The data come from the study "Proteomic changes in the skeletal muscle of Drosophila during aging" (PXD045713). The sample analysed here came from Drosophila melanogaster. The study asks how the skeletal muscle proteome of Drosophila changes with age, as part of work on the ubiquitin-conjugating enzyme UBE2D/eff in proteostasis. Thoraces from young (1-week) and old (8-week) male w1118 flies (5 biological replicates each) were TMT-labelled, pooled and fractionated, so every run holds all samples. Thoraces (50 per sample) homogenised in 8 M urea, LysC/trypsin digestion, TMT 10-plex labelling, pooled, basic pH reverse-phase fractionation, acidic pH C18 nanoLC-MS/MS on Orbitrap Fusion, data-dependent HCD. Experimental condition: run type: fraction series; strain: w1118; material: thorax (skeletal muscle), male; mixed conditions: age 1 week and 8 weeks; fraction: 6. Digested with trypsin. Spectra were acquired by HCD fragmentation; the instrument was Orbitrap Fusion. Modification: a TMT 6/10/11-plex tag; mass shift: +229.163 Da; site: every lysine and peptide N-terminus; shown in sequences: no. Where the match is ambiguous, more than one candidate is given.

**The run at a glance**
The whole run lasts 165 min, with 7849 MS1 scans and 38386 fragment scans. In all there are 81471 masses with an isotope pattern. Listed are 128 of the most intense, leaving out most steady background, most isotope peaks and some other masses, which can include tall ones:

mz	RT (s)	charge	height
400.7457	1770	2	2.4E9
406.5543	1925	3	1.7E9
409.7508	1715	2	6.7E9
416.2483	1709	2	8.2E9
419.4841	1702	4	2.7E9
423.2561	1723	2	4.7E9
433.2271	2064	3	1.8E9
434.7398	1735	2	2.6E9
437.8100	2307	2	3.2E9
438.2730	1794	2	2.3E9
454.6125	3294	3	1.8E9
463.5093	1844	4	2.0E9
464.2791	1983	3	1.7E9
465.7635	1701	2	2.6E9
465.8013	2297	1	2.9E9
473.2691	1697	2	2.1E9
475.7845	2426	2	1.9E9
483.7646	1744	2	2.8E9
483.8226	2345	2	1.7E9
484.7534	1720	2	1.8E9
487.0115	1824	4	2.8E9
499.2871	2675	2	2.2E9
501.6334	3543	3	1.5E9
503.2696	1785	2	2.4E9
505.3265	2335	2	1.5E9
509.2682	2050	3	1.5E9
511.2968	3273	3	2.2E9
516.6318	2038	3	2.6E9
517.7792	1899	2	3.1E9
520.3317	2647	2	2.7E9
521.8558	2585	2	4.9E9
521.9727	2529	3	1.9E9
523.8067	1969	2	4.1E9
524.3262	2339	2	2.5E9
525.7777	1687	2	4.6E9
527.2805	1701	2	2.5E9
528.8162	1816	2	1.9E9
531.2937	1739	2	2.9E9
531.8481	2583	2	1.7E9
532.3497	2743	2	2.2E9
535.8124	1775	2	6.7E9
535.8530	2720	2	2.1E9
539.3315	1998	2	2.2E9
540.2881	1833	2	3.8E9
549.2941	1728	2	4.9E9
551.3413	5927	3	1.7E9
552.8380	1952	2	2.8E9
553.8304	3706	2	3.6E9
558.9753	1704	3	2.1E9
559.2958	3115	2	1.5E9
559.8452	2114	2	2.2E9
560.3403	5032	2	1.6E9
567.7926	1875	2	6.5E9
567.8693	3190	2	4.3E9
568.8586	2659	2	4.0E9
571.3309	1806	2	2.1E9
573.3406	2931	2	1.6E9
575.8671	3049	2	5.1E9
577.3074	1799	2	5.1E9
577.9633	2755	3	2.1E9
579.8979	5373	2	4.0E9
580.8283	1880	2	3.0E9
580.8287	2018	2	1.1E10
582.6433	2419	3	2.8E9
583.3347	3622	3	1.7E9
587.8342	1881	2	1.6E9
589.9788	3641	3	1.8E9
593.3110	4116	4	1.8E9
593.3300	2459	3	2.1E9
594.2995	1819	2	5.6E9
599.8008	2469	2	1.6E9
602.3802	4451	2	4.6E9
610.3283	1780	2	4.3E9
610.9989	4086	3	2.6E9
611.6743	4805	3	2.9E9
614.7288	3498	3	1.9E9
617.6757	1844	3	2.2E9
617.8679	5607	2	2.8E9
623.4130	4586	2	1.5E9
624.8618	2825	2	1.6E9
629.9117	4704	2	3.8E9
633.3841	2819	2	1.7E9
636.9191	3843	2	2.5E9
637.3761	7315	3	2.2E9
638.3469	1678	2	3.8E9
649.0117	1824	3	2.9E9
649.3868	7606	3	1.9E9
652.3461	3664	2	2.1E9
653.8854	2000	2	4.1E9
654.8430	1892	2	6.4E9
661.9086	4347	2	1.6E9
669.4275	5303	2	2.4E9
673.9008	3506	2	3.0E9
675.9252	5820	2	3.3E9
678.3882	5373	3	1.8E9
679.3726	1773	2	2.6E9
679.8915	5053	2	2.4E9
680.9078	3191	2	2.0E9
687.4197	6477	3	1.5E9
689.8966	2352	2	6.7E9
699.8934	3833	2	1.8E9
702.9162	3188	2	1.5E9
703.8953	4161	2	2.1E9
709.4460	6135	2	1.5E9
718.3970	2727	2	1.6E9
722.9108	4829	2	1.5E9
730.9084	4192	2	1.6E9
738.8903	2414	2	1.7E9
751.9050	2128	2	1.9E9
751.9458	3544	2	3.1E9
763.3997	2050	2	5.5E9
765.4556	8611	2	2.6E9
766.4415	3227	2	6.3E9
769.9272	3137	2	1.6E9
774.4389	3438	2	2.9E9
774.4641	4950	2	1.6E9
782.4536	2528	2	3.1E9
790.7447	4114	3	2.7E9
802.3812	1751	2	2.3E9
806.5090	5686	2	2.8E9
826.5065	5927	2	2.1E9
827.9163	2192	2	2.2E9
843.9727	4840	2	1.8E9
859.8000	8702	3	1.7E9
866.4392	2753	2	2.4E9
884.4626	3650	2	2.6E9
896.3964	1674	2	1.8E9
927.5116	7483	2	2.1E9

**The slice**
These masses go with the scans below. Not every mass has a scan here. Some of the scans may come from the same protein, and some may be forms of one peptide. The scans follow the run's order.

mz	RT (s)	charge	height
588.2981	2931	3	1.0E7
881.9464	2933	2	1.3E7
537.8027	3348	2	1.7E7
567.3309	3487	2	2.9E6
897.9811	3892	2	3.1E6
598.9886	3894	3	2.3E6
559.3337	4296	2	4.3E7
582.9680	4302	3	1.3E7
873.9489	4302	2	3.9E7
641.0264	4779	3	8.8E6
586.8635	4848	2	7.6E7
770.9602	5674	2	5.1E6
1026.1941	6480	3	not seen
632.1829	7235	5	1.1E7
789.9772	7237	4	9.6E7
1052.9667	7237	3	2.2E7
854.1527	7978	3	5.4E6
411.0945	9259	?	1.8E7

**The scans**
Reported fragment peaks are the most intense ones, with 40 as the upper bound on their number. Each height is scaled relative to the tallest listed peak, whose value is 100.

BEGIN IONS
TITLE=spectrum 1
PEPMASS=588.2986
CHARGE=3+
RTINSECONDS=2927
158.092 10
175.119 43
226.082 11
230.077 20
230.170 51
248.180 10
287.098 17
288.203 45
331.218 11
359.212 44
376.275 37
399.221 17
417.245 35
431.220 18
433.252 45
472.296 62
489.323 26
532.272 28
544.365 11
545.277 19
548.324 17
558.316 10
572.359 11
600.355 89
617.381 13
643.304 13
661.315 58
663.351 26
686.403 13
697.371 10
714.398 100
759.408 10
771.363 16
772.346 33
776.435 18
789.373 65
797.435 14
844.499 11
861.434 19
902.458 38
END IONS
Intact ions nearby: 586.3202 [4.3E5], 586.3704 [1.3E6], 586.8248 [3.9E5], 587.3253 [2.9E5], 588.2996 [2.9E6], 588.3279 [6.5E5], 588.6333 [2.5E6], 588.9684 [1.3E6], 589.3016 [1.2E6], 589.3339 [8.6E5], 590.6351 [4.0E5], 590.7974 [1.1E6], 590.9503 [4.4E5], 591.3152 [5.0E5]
Ions assigned: 158.09 (y1-NH3) | 175.12 (y1) | 230.17 (cleaved tag) | 288.20 (y2) | 331.22 (a1) | 359.21 (b1) | 417.25 (y3) | 472.30 (b2) | 532.27 (y4) | 572.36 (a3) | 600.36 (b3) | 643.30 (y5-H2O) | 661.32 (y5) | 686.40 (a4) | 697.37 (b4-NH3) | 714.40 (b4) | 771.36 (y6-H2O) | 772.35 (y6-NH3) | 789.37 (y6) | 797.44 (b5-CH4SO) | 861.43 (b5) | 902.46 (y7)
Hits:
* ELQNM[+15.9949]LQEDELR - 99%

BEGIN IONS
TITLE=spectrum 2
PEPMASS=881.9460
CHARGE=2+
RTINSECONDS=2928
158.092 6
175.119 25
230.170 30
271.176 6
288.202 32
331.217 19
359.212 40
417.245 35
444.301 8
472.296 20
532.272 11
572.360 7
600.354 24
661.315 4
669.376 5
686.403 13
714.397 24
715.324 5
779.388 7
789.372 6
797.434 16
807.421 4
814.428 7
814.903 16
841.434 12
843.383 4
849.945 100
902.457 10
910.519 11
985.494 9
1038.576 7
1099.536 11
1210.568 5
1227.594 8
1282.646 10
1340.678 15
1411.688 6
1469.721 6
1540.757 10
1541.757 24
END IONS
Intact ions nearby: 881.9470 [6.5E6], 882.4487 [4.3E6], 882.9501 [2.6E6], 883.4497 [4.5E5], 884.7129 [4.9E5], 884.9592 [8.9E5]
The same neutral mass as scan 1, in a different charge state and at about the same time. The peaks in common include scan 1's b4, y1, y2, y3, y4, y5, y6 and y7.
Ions assigned: 158.09 (y1-NH3) | 175.12 (y1) | 230.17 (cleaved tag) | 271.18 (y2-NH3) | 288.20 (y2) | 331.22 (a1) | 359.21 (b1) | 417.25 (y3) | 444.30 (a2) | 472.30 (b2) | 532.27 (y4) | 572.36 (a3) | 600.35 (b3) | 661.32 (y5) | 686.40 (a4) | 714.40 (b4) | 789.37 (y6) | 797.43 (b5-CH4SO) | 849.95 (parent-CH4SO++) | 902.46 (y7) | 910.52 (b6-CH4SO) | 985.49 (y8-CH4SO) | 1038.58 (b7-CH4SO) | 1099.54 (y9-CH4SO) | 1227.59 (y10-CH4SO) | 1282.65 (b9-CH4SO) | 1340.68 (y11-CH4SO) | 1411.69 (b10-CH4SO)
Hits:
* ELQNM[+15.9949]LQEDELR - 99%

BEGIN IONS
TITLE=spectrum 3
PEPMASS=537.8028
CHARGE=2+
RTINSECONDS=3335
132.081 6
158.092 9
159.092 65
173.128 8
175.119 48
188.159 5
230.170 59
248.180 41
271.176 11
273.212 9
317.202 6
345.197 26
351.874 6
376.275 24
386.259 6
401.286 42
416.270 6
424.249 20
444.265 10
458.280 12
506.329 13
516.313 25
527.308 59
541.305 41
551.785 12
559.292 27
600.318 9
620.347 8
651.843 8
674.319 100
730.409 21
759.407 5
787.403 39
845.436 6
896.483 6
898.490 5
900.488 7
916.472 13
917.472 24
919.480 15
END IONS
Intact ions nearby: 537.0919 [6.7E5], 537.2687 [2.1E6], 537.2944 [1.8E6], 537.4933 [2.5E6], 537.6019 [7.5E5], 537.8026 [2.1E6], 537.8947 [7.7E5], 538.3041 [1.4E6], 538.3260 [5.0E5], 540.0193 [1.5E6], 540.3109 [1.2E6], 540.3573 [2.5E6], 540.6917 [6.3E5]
Ions assigned: 158.09 (y1-NH3) | 175.12 (y1) | 230.17 (cleaved tag) | 271.18 (y2-NH3) | 317.20 (a1) | 345.20 (b1) | 401.29 (y3) | 416.27 (a2) | 444.27 (b2) | 516.31 (y4) | 559.29 (b3) | 674.32 (b4) | 730.41 (y6) | 759.41 (a5) | 787.40 (b5) | 900.49 (b6)
Hits:
* DVDDLLR - 99%

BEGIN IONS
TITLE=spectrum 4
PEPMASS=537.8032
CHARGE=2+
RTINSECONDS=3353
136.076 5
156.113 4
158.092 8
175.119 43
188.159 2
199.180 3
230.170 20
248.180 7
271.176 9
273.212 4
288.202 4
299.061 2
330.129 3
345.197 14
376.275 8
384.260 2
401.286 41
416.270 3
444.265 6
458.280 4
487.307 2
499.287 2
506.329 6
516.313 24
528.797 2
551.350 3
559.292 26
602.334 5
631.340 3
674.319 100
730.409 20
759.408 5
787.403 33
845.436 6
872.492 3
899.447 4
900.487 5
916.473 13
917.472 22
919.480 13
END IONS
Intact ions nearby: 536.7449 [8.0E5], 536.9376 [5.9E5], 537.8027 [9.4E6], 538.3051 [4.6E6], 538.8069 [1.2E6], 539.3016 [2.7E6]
Same precursor as scan 3 and at about the same time. The peaks in common include that scan's b3, b4, b5, b6, y1, y3, y4 and y6.
Ions assigned: 158.09 (y1-NH3) | 175.12 (y1) | 230.17 (cleaved tag) | 271.18 (y2-NH3) | 288.20 (y2) | 330.13 (int. VDD) | 345.20 (b1) | 384.26 (y3-NH3) | 401.29 (y3) | 416.27 (a2) | 444.27 (b2) | 499.29 (y4-NH3) | 516.31 (y4) | 528.80 (parent-H2O++) | 559.29 (b3) | 631.34 (y5) | 674.32 (b4) | 730.41 (y6) | 759.41 (a5) | 787.40 (b5) | 872.49 (a6) | 900.49 (b6)
Hits:
* DVDDLLR - 99%

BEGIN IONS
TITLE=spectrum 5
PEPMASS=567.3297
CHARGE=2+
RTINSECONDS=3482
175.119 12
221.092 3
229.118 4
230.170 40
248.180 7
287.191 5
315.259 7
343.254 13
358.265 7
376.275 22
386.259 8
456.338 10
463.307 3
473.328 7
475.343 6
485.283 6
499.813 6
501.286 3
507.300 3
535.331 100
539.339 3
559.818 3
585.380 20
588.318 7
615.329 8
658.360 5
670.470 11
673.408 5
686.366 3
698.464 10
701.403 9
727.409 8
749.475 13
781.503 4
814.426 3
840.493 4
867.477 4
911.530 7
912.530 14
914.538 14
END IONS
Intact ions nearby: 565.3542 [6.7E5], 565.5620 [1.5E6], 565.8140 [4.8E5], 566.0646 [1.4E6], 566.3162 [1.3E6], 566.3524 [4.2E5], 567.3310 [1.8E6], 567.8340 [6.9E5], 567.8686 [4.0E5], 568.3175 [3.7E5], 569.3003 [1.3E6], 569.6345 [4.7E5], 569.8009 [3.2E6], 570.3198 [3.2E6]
Ions assigned: 175.12 (y1) | 230.17 (cleaved tag) | 315.26 (a1) | 343.25 (b1) | 456.34 (b2) | 485.28 (y4-CH4SO) | 535.33 (parent-CH4SO++) | 585.38 (b3) | 670.47 (a4) | 698.46 (b4) | 727.41 (y6-CH4SO) | 781.50 (b5-CH4SO)
Hits:
* LIEIM[+15.9949]NR - 98%

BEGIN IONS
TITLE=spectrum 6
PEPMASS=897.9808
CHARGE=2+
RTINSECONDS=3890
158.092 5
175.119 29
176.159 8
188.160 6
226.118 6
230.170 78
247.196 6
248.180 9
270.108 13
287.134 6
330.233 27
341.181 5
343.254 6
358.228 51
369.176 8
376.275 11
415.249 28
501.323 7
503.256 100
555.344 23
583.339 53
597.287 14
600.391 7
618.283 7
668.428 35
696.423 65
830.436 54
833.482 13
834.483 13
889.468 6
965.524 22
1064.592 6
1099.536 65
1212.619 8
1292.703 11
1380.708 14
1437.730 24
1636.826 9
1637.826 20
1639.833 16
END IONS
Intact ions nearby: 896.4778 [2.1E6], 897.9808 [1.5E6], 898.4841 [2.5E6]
Ions assigned: 158.09 (y1-NH3) | 175.12 (y1) | 226.12 (int. GPA) | 230.17 (cleaved tag) | 270.11 (int. PGD) | 287.13 (y2-NH3) | 330.23 (a1) | 358.23 (b1) | 369.18 (int. PGDV) | 415.25 (b2) | 503.26 (y4) | 555.34 (a4) | 583.34 (b4) | 597.29 (int. PGDVLD) | 618.28 (y5) | 668.43 (a5) | 696.42 (b5) | 830.44 (y7) | 889.47 (parent-NH3++) | 965.52 (b8) | 1064.59 (b9) | 1099.54 (y10) | 1212.62 (y11) | 1292.70 (b11) | 1380.71 (y13) | 1437.73 (y14)
Hits:
* QGPALPGDVLDAQER - 99%

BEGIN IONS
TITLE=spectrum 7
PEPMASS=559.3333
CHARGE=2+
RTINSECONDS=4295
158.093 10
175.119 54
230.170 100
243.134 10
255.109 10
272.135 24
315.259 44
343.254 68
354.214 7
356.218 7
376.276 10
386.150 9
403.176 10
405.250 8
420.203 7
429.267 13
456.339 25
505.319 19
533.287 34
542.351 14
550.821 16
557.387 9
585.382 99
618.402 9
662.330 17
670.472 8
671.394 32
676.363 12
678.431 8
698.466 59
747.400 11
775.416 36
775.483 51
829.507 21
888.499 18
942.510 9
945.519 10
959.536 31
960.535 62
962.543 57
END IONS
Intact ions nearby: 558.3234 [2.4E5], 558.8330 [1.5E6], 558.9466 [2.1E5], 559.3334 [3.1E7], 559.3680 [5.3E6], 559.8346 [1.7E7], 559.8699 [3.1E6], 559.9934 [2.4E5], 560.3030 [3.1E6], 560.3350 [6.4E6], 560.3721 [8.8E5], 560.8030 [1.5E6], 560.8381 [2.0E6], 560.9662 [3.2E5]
Relative to scan 5, the neutral mass is about 15.99 Da lighter. Recurring here: that scan's b1, b2, b3, b4 and y1.
Ions assigned: 158.09 (y1-NH3) | 175.12 (y1) | 230.17 (cleaved tag) | 243.13 (int. IE) | 272.14 (y2-NH3) | 315.26 (a1) | 343.25 (b1) | 356.22 (int. IEI) | 403.18 (y3-NH3) | 420.20 (y3) | 456.34 (b2) | 533.29 (y4) | 550.82 (parent-NH3++) | 557.39 (a3) | 585.38 (b3) | 662.33 (y5) | 670.47 (a4) | 698.47 (b4) | 775.42 (y6) | 829.51 (b5)
Hits:
* LIEIMNR - 99%

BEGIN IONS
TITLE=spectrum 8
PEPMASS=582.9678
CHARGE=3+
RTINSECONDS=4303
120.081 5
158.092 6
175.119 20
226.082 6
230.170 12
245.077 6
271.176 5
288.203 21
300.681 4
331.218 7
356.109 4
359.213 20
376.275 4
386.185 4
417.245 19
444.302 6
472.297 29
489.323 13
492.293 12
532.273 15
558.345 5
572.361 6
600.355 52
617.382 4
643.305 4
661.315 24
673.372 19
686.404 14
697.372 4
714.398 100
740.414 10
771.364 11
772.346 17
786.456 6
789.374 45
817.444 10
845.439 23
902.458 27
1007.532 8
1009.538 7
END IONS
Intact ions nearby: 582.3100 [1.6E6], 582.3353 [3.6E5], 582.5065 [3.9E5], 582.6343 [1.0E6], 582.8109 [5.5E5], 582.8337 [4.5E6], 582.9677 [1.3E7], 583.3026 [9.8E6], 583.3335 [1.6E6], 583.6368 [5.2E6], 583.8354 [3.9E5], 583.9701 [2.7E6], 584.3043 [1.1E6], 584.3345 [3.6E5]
Against scan 1, this peptide measures about 15.99 Da lighter. Recurring here: that scan's b4, y1, y2, y3, y4, y5, y6 and y7. Moved by the same mass: that scan's b5 to 845.44.
Ions assigned: 158.09 (y1-NH3) | 175.12 (y1) | 230.17 (cleaved tag) | 245.08 (int. ED) | 271.18 (y2-NH3) | 288.20 (y2) | 331.22 (a1) | 359.21 (b1) | 386.19 (y6-H2O++) | 417.25 (y3) | 444.30 (a2) | 472.30 (b2) | 532.27 (y4) | 572.36 (a3) | 600.36 (b3) | 643.31 (y5-H2O) | 661.32 (y5) | 686.40 (a4) | 697.37 (b4-NH3) | 714.40 (b4) | 771.36 (y6-H2O) | 772.35 (y6-NH3) | 789.37 (y6) | 817.44 (a5) | 845.44 (b5) | 902.46 (y7)
Hits:
* ELQNMLQEDELR - 99%
Likely interfering peptide: TLNDLFGR/2 at m/z 582.83, with 492.29 (y4) | 558.35 (b3) | 673.37 (b4) | 786.46 (b5)

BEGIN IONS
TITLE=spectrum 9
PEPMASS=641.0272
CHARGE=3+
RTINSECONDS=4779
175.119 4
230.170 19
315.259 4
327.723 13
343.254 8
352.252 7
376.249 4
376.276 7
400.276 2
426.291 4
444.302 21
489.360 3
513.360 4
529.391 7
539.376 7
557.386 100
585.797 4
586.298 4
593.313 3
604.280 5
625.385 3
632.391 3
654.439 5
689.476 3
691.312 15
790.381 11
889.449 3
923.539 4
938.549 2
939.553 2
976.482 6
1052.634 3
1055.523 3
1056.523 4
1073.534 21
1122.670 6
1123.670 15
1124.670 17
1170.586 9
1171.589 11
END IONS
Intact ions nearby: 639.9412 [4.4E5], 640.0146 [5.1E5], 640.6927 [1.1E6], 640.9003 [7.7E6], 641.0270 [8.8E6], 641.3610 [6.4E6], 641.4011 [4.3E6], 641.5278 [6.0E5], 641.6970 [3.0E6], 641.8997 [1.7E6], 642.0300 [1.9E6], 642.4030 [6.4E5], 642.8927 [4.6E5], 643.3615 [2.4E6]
Ions assigned: 175.12 (y1) | 230.17 (cleaved tag) | 315.26 (a1) | 343.25 (b1) | 426.29 (b2-H2O) | 444.30 (b2) | 529.39 (a3) | 539.38 (b3-H2O) | 557.39 (b3) | 585.80 (y11++) | 586.30 (y11++ M+1) | 604.28 (y5) | 654.44 (b4) | 691.31 (y6) | 790.38 (y7) | 889.45 (y8) | 976.48 (y9) | 1055.52 (y10-H2O) | 1056.52 (y10-H2O M+1) | 1073.53 (y10) | 1170.59 (y11) | 1171.59 (y11 M+1)
Hits:
* LTLPPPPSVVSSNNNR - 99%

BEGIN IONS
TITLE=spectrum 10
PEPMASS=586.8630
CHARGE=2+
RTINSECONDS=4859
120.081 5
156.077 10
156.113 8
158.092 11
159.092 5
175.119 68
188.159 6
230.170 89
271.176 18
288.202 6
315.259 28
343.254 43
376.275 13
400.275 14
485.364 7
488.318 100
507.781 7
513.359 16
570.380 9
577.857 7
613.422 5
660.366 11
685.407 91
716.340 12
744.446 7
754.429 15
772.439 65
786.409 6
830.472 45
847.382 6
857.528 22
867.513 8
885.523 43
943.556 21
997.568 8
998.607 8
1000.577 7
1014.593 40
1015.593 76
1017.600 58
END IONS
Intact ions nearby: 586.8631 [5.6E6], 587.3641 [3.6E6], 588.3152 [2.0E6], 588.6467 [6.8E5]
Ions assigned: 158.09 (y1-NH3) | 175.12 (y1) | 230.17 (cleaved tag) | 271.18 (y2-NH3) | 288.20 (y2) | 315.26 (a1) | 343.25 (b1) | 400.28 (b2) | 485.36 (a3) | 488.32 (y4) | 513.36 (b3) | 570.38 (b4) | 577.86 (parent-H2O++) | 660.37 (y6) | 685.41 (b5) | 744.45 (a6) | 754.43 (b6-H2O) | 772.44 (b6) | 830.47 (y8) | 857.53 (a7) | 867.51 (b7-H2O) | 885.52 (b7) | 998.61 (b8)
Hits:
* LGLGDSLLR - 99%

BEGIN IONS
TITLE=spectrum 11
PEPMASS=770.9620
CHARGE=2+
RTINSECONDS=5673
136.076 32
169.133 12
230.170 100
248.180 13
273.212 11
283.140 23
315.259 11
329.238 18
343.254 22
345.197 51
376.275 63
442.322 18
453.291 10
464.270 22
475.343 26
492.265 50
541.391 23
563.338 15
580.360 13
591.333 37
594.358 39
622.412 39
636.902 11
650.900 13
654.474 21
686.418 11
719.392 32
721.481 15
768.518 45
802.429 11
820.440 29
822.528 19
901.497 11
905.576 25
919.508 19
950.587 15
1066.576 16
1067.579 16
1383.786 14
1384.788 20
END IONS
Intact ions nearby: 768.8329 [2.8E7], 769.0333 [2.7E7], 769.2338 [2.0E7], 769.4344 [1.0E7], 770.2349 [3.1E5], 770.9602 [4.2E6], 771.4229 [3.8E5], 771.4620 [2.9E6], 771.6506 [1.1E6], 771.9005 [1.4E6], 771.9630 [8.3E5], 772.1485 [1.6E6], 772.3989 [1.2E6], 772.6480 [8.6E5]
Ions assigned: 230.17 (cleaved tag) | 345.20 (b1) | 376.28 (y1) | 464.27 (a2) | 475.34 (y2) | 492.27 (b2) | 563.34 (a3) | 591.33 (b3) | 622.41 (y3) | 719.39 (b4) | 721.48 (y4) | 802.43 (b5-H2O) | 820.44 (b5) | 822.53 (y5) | 901.50 (b6-H2O) | 919.51 (b6) | 950.59 (y6) | 1066.58 (b7) | 1067.58 (b7 M+1)
Hits:
* DFVQTVFVK - 99%

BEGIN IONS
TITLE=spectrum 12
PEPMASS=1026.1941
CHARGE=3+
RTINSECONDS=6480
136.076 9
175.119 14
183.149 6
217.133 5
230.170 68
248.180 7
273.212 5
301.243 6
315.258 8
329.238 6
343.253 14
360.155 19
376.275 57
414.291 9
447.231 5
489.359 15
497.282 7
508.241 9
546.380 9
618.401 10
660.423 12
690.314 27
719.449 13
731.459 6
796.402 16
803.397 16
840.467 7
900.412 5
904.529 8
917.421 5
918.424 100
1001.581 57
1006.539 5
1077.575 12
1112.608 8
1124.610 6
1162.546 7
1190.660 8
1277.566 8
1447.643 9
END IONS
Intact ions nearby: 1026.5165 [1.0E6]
Ions assigned: 230.17 (cleaved tag) | 360.16 (int. DPF) | 376.28 (y1) | 489.36 (y2) | 618.40 (y3) | 690.31 (b4) | 719.45 (y4) | 803.40 (b5) | 900.41 (b6-H2O) | 904.53 (y6) | 918.42 (b6) | 1001.58 (y7) | 1112.61 (y8-NH3) | 1162.55 (b8) | 1277.57 (b9) | 1447.64 (b11-H2O)
Hits:
* SEEDIDPFDTSIAANLQPGQTELK - 90%

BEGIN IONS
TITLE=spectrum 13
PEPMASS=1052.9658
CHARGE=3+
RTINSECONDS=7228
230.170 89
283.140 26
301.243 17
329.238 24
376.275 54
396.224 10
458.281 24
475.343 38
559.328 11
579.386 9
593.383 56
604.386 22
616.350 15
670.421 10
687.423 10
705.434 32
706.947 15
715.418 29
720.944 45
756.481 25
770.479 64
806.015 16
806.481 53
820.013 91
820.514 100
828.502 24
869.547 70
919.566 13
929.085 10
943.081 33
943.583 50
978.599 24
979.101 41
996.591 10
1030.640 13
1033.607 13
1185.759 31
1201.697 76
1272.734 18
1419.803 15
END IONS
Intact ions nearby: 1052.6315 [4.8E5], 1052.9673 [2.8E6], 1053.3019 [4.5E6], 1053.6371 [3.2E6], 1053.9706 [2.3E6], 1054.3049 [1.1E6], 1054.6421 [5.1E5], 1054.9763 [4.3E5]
Ions assigned: 230.17 (cleaved tag) | 283.14 (int. PAN) | 301.24 (a1) | 329.24 (b1) | 376.28 (y1) | 396.22 (int. PANI) | 458.28 (b2) | 475.34 (y2) | 559.33 (b3) | 593.38 (b7++) | 604.39 (y3) | 616.35 (b4) | 670.42 (b9++) | 687.42 (y4-H2O) | 705.43 (y4) | 715.42 (b5) | 720.94 (b10++) | 770.48 (b11++) | 806.48 (y5) | 820.01 (b12++) | 820.51 (b12++ M+1) | 828.50 (b6) | 869.55 (b13++) | 919.57 (y6) | 943.08 (b14++) | 943.58 (b14++ M+1) | 978.60 (b15++) | 979.10 (b15++ M+1) | 1033.61 (y7) | 1185.76 (b7) | 1201.70 (y9) | 1272.73 (y10) | 1419.80 (y11)
Hits:
* VETGVLKPGTVVVFAPANITTEVK - 99%

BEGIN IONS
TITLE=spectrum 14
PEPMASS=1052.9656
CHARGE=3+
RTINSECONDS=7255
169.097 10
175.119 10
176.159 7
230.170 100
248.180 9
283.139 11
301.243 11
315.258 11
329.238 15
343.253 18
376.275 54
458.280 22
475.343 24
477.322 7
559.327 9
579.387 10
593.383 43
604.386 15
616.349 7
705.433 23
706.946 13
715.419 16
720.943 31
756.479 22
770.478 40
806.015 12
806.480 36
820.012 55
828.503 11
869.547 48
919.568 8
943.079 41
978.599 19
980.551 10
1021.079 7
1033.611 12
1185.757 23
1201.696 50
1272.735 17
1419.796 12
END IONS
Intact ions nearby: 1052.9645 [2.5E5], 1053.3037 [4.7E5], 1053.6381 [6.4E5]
Same precursor as scan 13 and at about the same time. Shared peaks include scan 13's y3, y4, y5, y6, y7, y9, y10 and y11.
Ions assigned: 169.10 (int. AP) | 230.17 (cleaved tag) | 283.14 (int. PAN) | 301.24 (a1) | 329.24 (b1) | 376.28 (y1) | 458.28 (b2) | 475.34 (y2) | 559.33 (b3) | 593.38 (b7++) | 604.39 (y3) | 616.35 (b4) | 705.43 (y4) | 715.42 (b5) | 720.94 (b10++) | 770.48 (b11++) | 806.48 (y5) | 820.01 (b12++) | 828.50 (b6) | 869.55 (b13++) | 919.57 (y6) | 943.08 (b14++) | 978.60 (b15++) | 1033.61 (y7) | 1185.76 (b7) | 1201.70 (y9) | 1272.74 (y10) | 1419.80 (y11)
Hits:
* VETGVLKPGTVVVFAPANITTEVK - 99%

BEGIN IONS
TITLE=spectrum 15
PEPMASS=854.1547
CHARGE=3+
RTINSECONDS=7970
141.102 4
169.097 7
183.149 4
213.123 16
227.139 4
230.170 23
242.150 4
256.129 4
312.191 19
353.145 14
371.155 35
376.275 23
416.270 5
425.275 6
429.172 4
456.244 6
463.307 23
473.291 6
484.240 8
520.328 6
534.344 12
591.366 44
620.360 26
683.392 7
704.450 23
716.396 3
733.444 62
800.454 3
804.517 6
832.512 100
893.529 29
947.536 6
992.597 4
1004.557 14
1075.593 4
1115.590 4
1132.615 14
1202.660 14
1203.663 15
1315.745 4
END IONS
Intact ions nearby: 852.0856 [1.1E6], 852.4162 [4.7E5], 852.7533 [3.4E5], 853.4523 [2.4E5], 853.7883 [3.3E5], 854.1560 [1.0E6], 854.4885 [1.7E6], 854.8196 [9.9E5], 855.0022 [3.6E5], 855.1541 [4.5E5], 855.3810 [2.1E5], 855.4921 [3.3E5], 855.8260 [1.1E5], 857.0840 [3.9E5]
Ions assigned: 141.10 (int. PA-CO) | 169.10 (int. PA) | 230.17 (cleaved tag) | 242.15 (int. LGA) | 256.13 (int. PAS) | 371.16 (int. PASD) | 376.28 (y1) | 416.27 (b2) | 463.31 (y2) | 473.29 (b3) | 484.24 (int. PASDL) | 534.34 (y3) | 591.37 (y4) | 620.36 (b4) | 704.45 (y5) | 733.44 (b5) | 804.52 (a6) | 832.51 (b6) | 947.54 (y7) | 1004.56 (y8) | 1075.59 (y9) | 1115.59 (y10-NH3) | 1132.62 (y10) | 1202.66 (b10) | 1203.66 (b10 M+1) | 1315.75 (b11)
Hits:
* SVGFLVPASDLLGAGNELGASK - 99%

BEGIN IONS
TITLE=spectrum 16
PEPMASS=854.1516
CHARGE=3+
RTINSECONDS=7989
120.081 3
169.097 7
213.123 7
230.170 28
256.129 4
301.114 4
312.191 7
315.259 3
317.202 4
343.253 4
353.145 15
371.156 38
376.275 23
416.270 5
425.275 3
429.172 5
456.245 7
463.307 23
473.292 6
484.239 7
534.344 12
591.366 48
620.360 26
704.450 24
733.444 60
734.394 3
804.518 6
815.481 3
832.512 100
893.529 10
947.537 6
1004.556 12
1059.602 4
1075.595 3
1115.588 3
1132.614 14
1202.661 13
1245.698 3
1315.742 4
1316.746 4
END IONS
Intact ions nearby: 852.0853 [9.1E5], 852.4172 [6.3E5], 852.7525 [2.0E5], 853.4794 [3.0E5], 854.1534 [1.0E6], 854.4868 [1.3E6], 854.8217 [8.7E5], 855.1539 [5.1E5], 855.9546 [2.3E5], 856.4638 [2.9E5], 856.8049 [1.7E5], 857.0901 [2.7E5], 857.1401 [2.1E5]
The same precursor as scan 15 and at about the same time. Recurring here: that scan's y2, y3, y4, y5, y7, y8, y9 and y10.
Ions assigned: 120.08 (imm(F)) | 169.10 (int. PA) | 230.17 (cleaved tag) | 256.13 (int. PAS) | 301.11 (int. GNE) | 317.20 (b1) | 371.16 (int. PASD) | 376.28 (y1) | 416.27 (b2) | 463.31 (y2) | 473.29 (b3) | 484.24 (int. PASDL) | 534.34 (y3) | 591.37 (y4) | 620.36 (b4) | 704.45 (y5) | 733.44 (b5) | 804.52 (a6) | 815.48 (y6-H2O) | 832.51 (b6) | 947.54 (y7) | 1004.56 (y8) | 1075.60 (y9) | 1115.59 (y10-NH3) | 1132.61 (y10) | 1202.66 (b10) | 1245.70 (y11) | 1315.74 (b11) | 1316.75 (b11 M+1)
Hits:
* SVGFLVPASDLLGAGNELGASK - 99%

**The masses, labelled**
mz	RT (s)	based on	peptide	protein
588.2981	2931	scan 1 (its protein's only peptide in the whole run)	ELQNM[+15.9949]LQEDELR	Arf4 (rests on one peptide)
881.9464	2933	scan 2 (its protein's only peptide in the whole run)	ELQNM[+15.9949]LQEDELR	Arf4 (rests on one peptide)
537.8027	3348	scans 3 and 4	DVDDLLR	Nadk2
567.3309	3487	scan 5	LIEIM[+15.9949]NR	SmydA-9
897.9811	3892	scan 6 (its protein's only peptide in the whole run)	QGPALPGDVLDAQER	HL01609p (Q9VLX6) (rests on one peptide)
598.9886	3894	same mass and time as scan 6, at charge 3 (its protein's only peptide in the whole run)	QGPALPGDVLDAQER	HL01609p (Q9VLX6) (rests on one peptide)
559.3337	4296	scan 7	LIEIMNR	SmydA-9
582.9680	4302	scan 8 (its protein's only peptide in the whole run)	ELQNMLQEDELR	Arf4 (rests on one peptide)
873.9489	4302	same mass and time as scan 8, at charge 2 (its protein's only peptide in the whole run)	ELQNMLQEDELR	Arf4 (rests on one peptide)
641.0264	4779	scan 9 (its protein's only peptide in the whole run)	LTLPPPPSVVSSNNNR	RE25285p (Q7KTB0) (rests on one peptide)
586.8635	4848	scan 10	LGLGDSLLR	SmydA-9
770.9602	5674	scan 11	DFVQTVFVK	Nadk2
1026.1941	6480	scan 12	SEEDIDPFDTSIAANLQPGQTELK	stnA
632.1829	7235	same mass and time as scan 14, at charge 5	VETGVLKPGTVVVFAPANITTEVK	eEF1alpha1
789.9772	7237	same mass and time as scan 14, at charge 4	VETGVLKPGTVVVFAPANITTEVK	eEF1alpha1
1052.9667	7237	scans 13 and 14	VETGVLKPGTVVVFAPANITTEVK	eEF1alpha1
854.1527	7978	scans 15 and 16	SVGFLVPASDLLGAGNELGASK	stnA
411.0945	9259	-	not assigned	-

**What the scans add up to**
- Scans 3, 4 and 11: 2 peptides of NAD kinase 2, mitochondrial (Nadk2, A0A0B4KEG0). These scans cover residues 299-305 and 365-373 of its 413 residues.
- Scans 5, 7 and 10: 2 peptides of RE62495p (SmydA-9, Q8SYH2). These scans cover residues 175-181 and 413-421 of its 500 residues.
- Scans 12, 15 and 16: 2 peptides of Protein stoned-A (stnA, Q24211). These scans cover residues 620-641 and 750-773 of its 850 residues.